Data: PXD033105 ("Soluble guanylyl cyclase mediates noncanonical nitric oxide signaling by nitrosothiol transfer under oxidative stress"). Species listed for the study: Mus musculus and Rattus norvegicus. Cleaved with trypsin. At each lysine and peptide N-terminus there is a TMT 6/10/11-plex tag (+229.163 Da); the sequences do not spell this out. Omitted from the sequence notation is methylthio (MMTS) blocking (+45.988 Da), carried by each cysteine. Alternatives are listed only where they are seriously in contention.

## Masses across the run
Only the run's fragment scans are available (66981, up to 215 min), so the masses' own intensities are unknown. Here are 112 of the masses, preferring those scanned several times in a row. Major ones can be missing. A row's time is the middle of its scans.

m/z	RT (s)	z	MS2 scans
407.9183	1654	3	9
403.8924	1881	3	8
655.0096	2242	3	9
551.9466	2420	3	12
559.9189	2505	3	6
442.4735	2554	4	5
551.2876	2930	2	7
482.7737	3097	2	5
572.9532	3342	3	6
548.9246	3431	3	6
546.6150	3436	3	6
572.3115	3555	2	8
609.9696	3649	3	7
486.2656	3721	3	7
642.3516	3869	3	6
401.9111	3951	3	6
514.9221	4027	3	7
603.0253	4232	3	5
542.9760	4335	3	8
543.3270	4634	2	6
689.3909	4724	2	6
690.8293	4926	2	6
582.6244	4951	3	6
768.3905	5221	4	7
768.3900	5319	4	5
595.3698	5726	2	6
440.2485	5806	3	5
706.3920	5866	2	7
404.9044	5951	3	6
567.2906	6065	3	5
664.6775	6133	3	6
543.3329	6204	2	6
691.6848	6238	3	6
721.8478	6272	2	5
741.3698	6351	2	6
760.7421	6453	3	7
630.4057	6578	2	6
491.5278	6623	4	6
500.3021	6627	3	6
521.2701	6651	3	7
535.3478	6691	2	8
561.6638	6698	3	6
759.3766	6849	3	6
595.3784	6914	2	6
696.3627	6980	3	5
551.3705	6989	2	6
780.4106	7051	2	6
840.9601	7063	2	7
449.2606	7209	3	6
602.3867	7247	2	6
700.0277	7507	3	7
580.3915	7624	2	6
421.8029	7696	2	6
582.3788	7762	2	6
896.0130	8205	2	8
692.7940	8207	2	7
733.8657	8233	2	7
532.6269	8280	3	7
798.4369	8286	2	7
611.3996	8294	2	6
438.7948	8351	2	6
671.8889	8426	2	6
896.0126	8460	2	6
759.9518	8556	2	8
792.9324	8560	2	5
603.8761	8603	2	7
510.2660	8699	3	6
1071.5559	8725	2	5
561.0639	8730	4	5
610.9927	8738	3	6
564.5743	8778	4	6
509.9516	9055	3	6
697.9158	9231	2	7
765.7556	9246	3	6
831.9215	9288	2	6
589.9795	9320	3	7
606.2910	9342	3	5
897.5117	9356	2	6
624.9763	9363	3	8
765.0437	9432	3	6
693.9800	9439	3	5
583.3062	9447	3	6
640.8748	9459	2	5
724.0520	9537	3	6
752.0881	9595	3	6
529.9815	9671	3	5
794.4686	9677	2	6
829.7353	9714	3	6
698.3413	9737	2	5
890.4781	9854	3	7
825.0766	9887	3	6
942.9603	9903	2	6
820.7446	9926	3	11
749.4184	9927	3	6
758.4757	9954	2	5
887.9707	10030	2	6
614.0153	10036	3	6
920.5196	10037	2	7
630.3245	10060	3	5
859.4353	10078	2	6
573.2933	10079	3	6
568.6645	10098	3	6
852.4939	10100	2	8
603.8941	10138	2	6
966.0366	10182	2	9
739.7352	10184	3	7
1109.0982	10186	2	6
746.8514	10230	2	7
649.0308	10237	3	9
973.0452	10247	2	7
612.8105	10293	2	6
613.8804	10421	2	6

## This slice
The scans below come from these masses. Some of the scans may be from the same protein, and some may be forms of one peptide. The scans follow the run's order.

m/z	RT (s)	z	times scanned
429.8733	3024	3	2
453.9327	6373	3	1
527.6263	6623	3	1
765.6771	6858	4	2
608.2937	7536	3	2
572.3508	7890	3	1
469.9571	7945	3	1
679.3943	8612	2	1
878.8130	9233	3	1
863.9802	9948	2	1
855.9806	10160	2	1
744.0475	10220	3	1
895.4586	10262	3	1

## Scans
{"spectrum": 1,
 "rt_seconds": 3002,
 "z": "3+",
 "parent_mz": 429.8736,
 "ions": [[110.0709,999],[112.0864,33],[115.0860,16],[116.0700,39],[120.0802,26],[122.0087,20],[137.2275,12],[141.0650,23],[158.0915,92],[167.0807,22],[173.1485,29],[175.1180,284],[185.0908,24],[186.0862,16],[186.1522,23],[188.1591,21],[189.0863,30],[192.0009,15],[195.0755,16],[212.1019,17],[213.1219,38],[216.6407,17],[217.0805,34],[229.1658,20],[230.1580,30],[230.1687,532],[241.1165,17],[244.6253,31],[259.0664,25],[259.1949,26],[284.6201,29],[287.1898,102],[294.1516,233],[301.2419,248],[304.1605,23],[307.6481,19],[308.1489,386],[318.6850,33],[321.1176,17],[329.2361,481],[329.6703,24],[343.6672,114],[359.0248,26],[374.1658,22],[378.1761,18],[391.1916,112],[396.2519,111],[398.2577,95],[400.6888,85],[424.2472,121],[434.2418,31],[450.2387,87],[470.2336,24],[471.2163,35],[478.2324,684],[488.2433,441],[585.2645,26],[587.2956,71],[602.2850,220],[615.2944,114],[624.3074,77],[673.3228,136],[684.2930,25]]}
Match: VCHANPSER (confident, 99%)
Peak identities:
110.0709: H immonium
112.0864: R-17 immonium
158.0915: y1-17
167.0807: int PS-18
175.1180: y1
185.0908: int PS
186.0862: int AN
189.0863: int SE-28
212.1019: int NP
217.0805: int SE
230.1687: whole tag
244.6253: y4^2
301.2419: a1
304.1605: y2
308.1489: b3^2
329.2361: b1
343.6672: b4^2
374.1658: y3-17
391.1916: y3
400.6888: b5^2
450.2387: a2
470.2336: y4-18
471.2163: y4-17
478.2324: b2
488.2433: y4
585.2645: y5-17
587.2956: a3
602.2850: y5
615.2944: b3
673.3228: y6

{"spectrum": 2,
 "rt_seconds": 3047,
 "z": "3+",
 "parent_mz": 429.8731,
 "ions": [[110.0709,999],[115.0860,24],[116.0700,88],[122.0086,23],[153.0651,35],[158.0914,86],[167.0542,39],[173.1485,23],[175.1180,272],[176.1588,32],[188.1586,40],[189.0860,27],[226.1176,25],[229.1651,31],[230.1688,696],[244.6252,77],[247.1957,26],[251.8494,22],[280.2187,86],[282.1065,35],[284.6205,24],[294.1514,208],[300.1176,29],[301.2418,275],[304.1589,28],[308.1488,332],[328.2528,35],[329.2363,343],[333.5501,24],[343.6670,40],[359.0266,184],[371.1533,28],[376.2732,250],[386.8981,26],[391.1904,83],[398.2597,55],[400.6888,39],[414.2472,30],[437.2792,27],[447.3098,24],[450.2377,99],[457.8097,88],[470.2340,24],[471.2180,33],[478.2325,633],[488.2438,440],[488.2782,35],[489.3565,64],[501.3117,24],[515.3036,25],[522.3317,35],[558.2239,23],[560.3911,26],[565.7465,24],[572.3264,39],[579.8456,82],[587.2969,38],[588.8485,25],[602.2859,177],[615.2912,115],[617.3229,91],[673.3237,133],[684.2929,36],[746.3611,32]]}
The same precursor as scan 1. The peaks in common include scan 1's b5^2, y1, y2, y3, y4, y4^2, y5 and y6.
Match: VCHANPSER (confident, 99%)
Peak identities:
110.0709: H immonium
158.0914: y1-17
175.1180: y1
230.1688: whole tag
244.6252: y4^2
301.2418: a1
304.1589: y2
308.1488: b3^2
329.2363: b1
343.6670: b4^2
391.1904: y3
400.6888: b5^2
450.2377: a2
470.2340: y4-18
471.2180: y4-17
478.2325: b2
488.2438: y4
587.2969: a3
602.2859: y5
615.2912: b3
673.3237: y6

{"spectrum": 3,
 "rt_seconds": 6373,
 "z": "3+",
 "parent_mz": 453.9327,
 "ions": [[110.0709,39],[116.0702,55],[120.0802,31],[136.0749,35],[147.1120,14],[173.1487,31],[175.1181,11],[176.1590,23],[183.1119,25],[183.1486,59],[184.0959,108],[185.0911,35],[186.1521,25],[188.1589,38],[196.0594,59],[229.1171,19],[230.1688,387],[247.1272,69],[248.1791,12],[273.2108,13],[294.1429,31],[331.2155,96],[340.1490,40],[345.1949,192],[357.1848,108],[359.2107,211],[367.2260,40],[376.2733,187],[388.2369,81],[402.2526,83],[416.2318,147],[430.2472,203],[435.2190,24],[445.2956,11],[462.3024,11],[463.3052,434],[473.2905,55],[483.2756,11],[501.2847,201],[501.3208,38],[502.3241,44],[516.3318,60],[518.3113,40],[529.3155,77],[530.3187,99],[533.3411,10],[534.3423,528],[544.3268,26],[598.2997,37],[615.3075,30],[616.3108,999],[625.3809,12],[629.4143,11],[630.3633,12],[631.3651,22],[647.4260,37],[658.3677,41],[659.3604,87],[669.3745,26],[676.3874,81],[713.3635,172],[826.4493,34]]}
Match: EAADPLASK (confident, 99%)
Peak identities:
230.1688: whole tag
331.2155: a1
359.2107: b1
376.2733: y1
402.2526: a2
430.2472: b2
445.2956: y2-18
463.3052: y2
473.2905: a3
483.2756: b3-18
501.2847: b3
516.3318: y3-18
534.3423: y3
598.2997: b4-18
616.3108: b4
629.4143: y4-18
647.4260: y4
713.3635: b5
826.4493: b6

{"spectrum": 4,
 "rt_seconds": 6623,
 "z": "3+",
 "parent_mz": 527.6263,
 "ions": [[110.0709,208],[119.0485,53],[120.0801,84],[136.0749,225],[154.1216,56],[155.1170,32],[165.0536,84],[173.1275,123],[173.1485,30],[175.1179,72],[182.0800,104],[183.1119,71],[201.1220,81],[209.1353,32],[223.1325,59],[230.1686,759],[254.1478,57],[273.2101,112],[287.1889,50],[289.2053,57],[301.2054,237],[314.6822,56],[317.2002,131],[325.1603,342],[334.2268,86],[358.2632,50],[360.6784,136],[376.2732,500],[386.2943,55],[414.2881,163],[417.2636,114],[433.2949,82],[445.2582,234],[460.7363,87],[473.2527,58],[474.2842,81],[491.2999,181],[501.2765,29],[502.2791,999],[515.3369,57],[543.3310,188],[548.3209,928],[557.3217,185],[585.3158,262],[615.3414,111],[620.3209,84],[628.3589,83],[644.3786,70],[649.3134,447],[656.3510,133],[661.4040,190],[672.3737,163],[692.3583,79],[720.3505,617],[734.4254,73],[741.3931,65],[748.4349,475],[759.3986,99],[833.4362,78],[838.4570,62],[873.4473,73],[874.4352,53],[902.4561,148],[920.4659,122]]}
Match: SQGM[+15.9949]ALSLGDK (confident, 99%)
Peak identities:
173.1275: int LS-28
183.1119: int LS-18
201.1220: int LS
230.1686: whole tag
289.2053: a1
317.2002: b1
358.2632: y1-18
376.2732: y1
417.2636: a2
445.2582: b2
474.2842: a3
491.2999: y2
502.2791: b3
548.3209: y3
585.3158: b4-64
644.3786: y4-17
649.3134: b4
656.3510: b5-64
661.4040: y4
692.3583: a5
720.3505: b5
748.4349: y5
833.4362: b6
902.4561: b7-18
920.4659: b7

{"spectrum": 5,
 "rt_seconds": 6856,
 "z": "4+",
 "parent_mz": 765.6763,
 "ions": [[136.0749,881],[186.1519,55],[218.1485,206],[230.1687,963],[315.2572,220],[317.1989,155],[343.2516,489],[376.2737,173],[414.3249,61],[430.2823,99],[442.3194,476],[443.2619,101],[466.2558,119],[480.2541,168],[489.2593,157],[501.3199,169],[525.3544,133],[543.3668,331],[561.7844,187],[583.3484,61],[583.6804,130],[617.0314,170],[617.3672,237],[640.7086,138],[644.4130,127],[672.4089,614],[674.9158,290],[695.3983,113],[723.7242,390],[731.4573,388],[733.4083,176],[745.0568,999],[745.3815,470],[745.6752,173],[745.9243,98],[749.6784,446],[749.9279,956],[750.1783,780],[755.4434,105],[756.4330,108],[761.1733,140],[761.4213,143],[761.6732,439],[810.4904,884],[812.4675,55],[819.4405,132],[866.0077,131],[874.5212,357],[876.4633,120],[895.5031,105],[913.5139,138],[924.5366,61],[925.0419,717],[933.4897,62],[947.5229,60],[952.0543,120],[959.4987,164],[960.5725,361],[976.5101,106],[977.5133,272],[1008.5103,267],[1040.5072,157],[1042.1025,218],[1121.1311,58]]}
Match: LVTEM[+15.9949]GTYATQSALSSSRPTKK (confident, 99%)
Peak identities:
136.0749: Y immonium
230.1687: whole tag
315.2572: a1
343.2516: b1
376.2737: y1
414.3249: a2
442.3194: b2
525.3544: b3-18
543.3668: b3
583.3484: y12^3
617.0314: y13^3
617.3672: y13^3 M+1
640.7086: y14^3
644.4130: a4
672.4089: b4
674.9158: y8^2
731.4573: y9^2
749.6784: precursor-64^4
749.9279: precursor-64^4 M+1
750.1783: precursor-64^4 M+2
755.4434: b5-64
761.1733: precursor-18^4
761.4213: precursor-17^4
761.6732: precursor-17^4 M+1
810.4904: y11^2
812.4675: b6-64
819.4405: b5
866.0077: y12-17^2
874.5212: y12^2
876.4633: b6
913.5139: b7-64
925.0419: y13^2
952.0543: y14-17^2
959.4987: b7-18
977.5133: b7
1042.1025: y15^2
1121.1311: y17^2

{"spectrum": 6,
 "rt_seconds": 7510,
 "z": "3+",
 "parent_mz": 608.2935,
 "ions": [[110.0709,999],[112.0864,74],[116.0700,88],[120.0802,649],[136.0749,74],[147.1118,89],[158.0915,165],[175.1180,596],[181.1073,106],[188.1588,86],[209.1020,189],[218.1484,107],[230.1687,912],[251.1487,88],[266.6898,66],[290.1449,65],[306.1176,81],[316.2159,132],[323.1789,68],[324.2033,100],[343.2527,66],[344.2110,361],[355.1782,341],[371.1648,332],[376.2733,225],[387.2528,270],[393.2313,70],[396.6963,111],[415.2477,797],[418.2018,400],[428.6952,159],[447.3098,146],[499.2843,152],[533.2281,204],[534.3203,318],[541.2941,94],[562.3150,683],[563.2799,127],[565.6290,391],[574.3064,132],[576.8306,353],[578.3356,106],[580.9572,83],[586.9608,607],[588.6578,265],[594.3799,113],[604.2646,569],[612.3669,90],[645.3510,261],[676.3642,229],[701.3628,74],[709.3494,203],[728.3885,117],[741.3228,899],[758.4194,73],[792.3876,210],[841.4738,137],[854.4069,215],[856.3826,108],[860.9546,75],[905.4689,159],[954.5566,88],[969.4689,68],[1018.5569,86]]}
Match: NAFM[+15.9949]M[+15.9949]LIHADQDR (confident, 99%)
Peak identities:
110.0709: H immonium
112.0864: R-17 immonium
120.0802: F immonium
158.0915: y1-17
175.1180: y1
181.1073: int HA-28
209.1020: int HA
230.1687: whole tag
251.1487: int IH
290.1449: y2
316.2159: a1
344.2110: b1
371.1648: y6^2
387.2528: a2
415.2477: b2
418.2018: y3
533.2281: y4
534.3203: a3
562.3150: b3
586.9608: precursor-64^3
604.2646: y5
645.3510: b4-64
709.3494: b4
741.3228: y6
792.3876: b5-64
854.4069: y7
856.3826: b5
905.4689: b6-64
969.4689: b6
1018.5569: b7-64

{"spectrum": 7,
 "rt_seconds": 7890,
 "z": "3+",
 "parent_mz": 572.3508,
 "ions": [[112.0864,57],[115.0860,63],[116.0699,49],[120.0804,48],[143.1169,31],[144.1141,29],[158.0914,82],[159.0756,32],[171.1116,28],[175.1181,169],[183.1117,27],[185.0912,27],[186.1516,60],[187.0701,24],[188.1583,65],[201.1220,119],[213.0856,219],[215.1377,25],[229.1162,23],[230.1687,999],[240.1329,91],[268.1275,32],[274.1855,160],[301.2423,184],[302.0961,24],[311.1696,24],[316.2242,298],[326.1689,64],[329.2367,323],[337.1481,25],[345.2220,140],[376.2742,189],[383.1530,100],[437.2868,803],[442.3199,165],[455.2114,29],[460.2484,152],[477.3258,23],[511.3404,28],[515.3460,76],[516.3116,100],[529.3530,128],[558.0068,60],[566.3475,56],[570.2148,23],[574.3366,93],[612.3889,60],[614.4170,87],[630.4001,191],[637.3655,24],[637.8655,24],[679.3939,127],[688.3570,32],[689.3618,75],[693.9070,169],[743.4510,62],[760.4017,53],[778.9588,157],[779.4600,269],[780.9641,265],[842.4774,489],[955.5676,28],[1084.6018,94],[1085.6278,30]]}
Match: VLSTPDLEVRK (confident, 99%)
Peak identities:
112.0864: R-17 immonium
183.1117: int LS-18
185.0912: int PD-28
201.1220: int LS
213.0856: int PD
229.1162: int DL
230.1687: whole tag
301.2423: a1
316.2242: y3^2
326.1689: int PDL
329.2367: b1
376.2742: y1
437.2868: y5^2
442.3199: b2
455.2114: int PDLE
511.3404: b3-18
515.3460: y2-17
529.3530: b3
566.3475: precursor-18^3
612.3889: b4-18
614.4170: y3-17
630.4001: b4
637.3655: y9^2
637.8655: y9^2 M+1
693.9070: y10^2
743.4510: y4-17
842.4774: b6
955.5676: b7
1084.6018: b8

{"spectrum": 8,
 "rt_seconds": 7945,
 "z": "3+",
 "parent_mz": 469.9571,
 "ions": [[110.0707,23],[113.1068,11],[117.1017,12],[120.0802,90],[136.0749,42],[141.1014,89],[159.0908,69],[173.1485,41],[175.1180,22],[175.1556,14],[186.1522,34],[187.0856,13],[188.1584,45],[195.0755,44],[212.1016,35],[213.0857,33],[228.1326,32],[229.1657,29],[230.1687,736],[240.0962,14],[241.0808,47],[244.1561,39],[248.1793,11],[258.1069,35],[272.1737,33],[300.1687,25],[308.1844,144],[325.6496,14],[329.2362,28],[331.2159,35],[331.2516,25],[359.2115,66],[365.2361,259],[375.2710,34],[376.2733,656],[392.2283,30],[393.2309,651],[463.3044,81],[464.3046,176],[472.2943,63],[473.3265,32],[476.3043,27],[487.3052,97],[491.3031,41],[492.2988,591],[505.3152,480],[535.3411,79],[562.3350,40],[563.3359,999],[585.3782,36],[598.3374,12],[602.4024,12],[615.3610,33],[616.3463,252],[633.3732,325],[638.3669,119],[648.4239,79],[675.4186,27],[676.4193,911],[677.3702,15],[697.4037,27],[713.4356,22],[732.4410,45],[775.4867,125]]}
Match: YVALVQEK (fairly confident, 95%)
Peak identities:
136.0749: Y immonium
228.1326: int VQ
230.1687: whole tag
240.0962: int QE-18
244.1561: y2-18^2
258.1069: int QE
308.1844: y3-18^2
365.2361: a1
376.2733: y1
393.2309: b1
464.3046: a2
487.3052: y2-18
492.2988: b2
505.3152: y2
535.3411: a3
563.3359: b3
615.3610: y3-18
616.3463: y3-17
633.3732: y3
648.4239: a4
676.4193: b4
732.4410: y4
775.4867: b5

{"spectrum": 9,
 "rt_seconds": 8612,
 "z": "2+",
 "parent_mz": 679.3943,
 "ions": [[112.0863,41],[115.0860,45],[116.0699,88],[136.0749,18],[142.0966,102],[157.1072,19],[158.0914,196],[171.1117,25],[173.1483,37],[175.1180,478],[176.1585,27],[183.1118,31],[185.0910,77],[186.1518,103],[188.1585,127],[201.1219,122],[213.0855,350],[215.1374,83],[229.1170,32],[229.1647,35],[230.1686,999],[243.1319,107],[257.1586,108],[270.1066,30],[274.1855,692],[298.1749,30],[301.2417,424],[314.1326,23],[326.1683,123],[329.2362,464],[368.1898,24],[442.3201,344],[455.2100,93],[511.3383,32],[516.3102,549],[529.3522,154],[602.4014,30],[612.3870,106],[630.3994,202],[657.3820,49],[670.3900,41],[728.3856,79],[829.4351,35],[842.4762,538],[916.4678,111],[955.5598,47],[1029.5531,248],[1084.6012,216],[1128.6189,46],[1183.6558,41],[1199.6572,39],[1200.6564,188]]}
Compared with scan 7, the neutral mass is about 357.26 Da lighter. The peaks in common include that scan's b1, b2, b3, b4, b6, b7 and b8.
Match: VLSTPDLEVR (confident, 99%)
Peak identities:
112.0863: R-17 immonium
157.1072: y1-18
158.0914: y1-17
175.1180: y1
183.1118: int LS-18
185.0910: int PD-28
201.1219: int LS
213.0855: int PD
215.1374: int LE-28
229.1170: int DL
230.1686: whole tag
243.1319: int LE
257.1586: y2-17
274.1855: y2
301.2417: a1
314.1326: int TPD
326.1683: int PDL
329.2362: b1
442.3201: b2
455.2100: int PDLE
511.3383: b3-18
516.3102: y4
529.3522: b3
602.4014: a4
612.3870: b4-18
630.3994: b4
670.3900: precursor-18^2
728.3856: y6
829.4351: y7
842.4762: b6
916.4678: y8
955.5598: b7
1029.5531: y9
1084.6012: b8

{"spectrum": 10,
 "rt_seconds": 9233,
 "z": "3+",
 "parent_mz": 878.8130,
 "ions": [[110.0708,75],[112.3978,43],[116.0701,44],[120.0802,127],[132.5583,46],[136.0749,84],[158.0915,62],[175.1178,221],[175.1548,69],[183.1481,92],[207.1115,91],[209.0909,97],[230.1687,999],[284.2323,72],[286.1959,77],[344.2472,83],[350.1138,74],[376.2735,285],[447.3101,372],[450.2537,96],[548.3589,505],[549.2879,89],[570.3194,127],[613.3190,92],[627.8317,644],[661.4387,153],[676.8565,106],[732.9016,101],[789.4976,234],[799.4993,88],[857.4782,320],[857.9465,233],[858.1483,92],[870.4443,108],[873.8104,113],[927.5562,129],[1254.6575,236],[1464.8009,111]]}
Match: RNVTVQPDDPISFM[+15.9949]QLTAK (confident, 99%)
Peak identities:
120.0802: F immonium
230.1687: whole tag
376.2735: y1
447.3101: y2
548.3589: y3
570.3194: b8^2
627.8317: b9^2
661.4387: y4
732.9016: b11^2
789.4976: y5
799.4993: b5
857.4782: precursor-64^3
927.5562: b6
1254.6575: b9
1464.8009: b11

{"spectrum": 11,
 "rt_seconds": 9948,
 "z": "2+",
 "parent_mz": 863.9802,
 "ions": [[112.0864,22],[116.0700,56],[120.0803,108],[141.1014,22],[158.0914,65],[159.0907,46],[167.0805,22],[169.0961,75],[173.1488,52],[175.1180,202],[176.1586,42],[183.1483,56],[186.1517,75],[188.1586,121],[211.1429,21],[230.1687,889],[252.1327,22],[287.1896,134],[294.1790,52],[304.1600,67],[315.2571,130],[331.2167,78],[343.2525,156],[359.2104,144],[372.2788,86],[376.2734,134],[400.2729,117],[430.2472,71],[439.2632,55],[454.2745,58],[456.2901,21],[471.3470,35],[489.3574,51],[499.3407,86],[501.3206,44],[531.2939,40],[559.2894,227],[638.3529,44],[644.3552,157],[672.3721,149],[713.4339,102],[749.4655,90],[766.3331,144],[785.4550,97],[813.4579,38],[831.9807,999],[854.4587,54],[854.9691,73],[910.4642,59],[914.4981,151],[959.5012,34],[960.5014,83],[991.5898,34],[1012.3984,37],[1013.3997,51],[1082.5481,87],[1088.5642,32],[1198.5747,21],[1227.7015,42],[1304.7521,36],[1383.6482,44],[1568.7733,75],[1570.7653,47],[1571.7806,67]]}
Match: EAELLEPLM[+15.9949]PAIR (confident, 99%)
Peak identities:
112.0864: R-17 immonium
158.0914: y1-17
175.1180: y1
230.1687: whole tag
331.2167: a1
359.2104: b1
430.2472: b2
439.2632: y4-17
456.2901: y4
531.2939: a3
559.2894: b3
672.3721: b4
749.4655: y7-64
785.4550: b5
813.4579: y7
831.9807: precursor-64^2
854.9691: precursor-18^2
914.4981: b6
991.5898: y9-64
1304.7521: y12-64

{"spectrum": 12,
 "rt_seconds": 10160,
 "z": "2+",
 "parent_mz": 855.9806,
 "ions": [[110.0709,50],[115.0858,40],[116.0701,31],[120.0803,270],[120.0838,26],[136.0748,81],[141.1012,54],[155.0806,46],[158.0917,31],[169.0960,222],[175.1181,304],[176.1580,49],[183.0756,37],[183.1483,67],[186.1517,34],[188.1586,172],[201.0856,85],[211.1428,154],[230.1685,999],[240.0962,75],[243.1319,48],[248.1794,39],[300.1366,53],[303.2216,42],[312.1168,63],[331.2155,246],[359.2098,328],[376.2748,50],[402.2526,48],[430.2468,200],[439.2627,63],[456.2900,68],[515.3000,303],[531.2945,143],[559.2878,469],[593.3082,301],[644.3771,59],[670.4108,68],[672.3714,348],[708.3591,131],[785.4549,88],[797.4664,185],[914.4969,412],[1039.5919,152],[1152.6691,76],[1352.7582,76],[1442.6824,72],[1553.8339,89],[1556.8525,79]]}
Relative to scan 11, the neutral mass is about 16.00 Da lighter. Shared peaks include scan 11's b1, b2, b3, b4, b5, b6, y1 and y4. Moved by the same mass: that scan's y7 to 797.4664.
Match: EAELLEPLMPAIR (confident, 99%)
Peak identities:
141.1012: int PA-28
158.0917: y1-17
169.0960: int PA
175.1181: y1
183.0756: int AE-18
183.1483: int PL-28
201.0856: int AE
211.1428: int PL
230.1685: whole tag
243.1319: int EL
300.1366: int MPA
331.2155: a1
359.2098: b1
402.2526: a2
430.2468: b2
439.2627: y4-17
456.2900: y4
531.2945: a3
559.2878: b3
644.3771: a4
672.3714: b4
785.4549: b5
797.4664: y7
914.4969: b6
1039.5919: y9
1152.6691: y10
1352.7582: y12

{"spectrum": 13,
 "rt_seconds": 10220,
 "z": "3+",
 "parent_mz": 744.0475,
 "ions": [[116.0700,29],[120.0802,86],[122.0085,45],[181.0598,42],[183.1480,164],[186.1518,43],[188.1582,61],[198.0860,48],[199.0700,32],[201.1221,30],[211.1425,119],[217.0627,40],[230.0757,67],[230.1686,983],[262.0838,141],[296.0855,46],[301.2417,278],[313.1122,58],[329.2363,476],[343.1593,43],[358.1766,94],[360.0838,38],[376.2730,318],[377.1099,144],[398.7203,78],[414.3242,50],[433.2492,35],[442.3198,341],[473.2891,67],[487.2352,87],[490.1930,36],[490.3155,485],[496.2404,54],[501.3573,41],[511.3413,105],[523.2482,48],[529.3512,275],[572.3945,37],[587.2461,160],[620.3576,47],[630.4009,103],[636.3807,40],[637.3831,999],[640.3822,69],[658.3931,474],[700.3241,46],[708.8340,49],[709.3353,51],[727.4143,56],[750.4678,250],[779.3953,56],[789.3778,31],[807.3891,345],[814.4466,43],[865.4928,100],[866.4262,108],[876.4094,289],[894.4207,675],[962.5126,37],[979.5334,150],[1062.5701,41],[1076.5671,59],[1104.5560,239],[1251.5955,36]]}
Match: VLSECSPLM[+15.9949]NDIFNK (confident, 99%)
Peak identities:
120.0802: F immonium
183.1480: int PL-28
201.1221: int LS
211.1425: int PL
230.0757: int ND
230.1686: whole tag
262.0838: int M[+15.9949]N
301.2417: a1
329.2363: b1
343.1593: int NDI
358.1766: int PLM[+15.9949]
376.2730: y1
377.1099: int M[+15.9949]ND
414.3242: a2
433.2492: y5^2
442.3198: b2
473.2891: y2-17
490.1930: int LM[+15.9949]ND
490.3155: y2
501.3573: a3
511.3413: b3-18
529.3512: b3
587.2461: int PLM[+15.9949]ND
620.3576: y3-17
630.4009: a4
637.3831: y3
640.3822: b4-18
658.3931: b4
700.3241: int PLM[+15.9949]NDI
750.4678: y4
779.3953: a5
789.3778: b5-18
807.3891: b5
865.4928: y5
866.4262: a6
876.4094: b6-18
894.4207: b6
962.5126: y6-17
979.5334: y6
1062.5701: y7-64
1076.5671: a8
1104.5560: b8
1251.5955: b9

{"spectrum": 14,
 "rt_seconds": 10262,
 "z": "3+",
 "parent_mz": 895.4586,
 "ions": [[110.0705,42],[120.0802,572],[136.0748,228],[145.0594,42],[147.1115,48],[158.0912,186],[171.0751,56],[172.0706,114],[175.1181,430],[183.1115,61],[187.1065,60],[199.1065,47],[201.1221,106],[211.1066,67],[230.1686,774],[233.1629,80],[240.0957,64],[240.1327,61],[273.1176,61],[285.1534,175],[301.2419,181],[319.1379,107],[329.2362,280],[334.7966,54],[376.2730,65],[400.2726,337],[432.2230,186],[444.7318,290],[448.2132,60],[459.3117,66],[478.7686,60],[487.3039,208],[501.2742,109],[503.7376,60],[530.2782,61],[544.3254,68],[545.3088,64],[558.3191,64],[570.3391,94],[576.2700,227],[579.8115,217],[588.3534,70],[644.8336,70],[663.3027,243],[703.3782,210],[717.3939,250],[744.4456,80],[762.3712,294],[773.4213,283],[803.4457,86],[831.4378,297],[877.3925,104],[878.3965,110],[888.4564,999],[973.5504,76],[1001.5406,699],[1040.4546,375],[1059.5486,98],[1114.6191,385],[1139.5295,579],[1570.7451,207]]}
Match: VASTENGIIFGNIVYDVSGAASDR (confident, 99%)
Peak identities:
120.0802: F immonium
136.0748: Y immonium
145.0594: int SG
158.0912: y1-17
172.0706: int NG
175.1181: y1
187.1065: int VS
230.1686: whole tag
273.1176: y2-17
285.1534: int NGI
301.2419: a1
319.1379: int FGN
329.2362: b1
400.2726: b2
432.2230: int IFGN
448.2132: y4
459.3117: a3
487.3039: b3
570.3391: b4-18
576.2700: y6
588.3534: b4
663.3027: y7
717.3939: b5
762.3712: y8
803.4457: a6
831.4378: b6
877.3925: y9
878.3965: y9 M+1
888.4564: b7
973.5504: a8
1001.5406: b8
1040.4546: y10
1114.6191: b9
1139.5295: y11
1570.7451: y15

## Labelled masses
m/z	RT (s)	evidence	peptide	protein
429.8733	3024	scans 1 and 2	VCHANPSER	Copb1
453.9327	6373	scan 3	EAADPLASK	Copb1
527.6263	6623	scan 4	SQGM[+15.9949]ALSLGDK	Copb1
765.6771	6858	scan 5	LVTEM[+15.9949]GTYATQSALSSSRPTKK	Copb1
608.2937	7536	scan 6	NAFM[+15.9949]M[+15.9949]LIHADQDR	Copb1
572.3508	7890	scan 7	VLSTPDLEVRK	Copb1
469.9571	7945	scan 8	YVALVQEK	Copb1 (or a close relative)
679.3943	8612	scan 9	VLSTPDLEVR	Copb1
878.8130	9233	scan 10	RNVTVQPDDPISFM[+15.9949]QLTAK	Copb1
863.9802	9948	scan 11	EAELLEPLM[+15.9949]PAIR	Copb1
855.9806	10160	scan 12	EAELLEPLMPAIR	Copb1
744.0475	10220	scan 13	VLSECSPLM[+15.9949]NDIFNK	Copb1
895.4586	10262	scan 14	VASTENGIIFGNIVYDVSGAASDR	Copb1

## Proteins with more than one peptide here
- Scans 1, 2, 3, 4, 5, 6, 7, 8, 9, 10, 11, 12, 13 and 14: 12 peptides of Coatomer subunit beta (Copb1, P23514, Rattus norvegicus). These scans cover residues 129-141, 192-204, 234-242, 328-338, 514-535, 568-575, 619-633, 661-679, 704-712, 791-814 and 933-943 of its 953 residues. 1 of the peptides could also come from a close relative.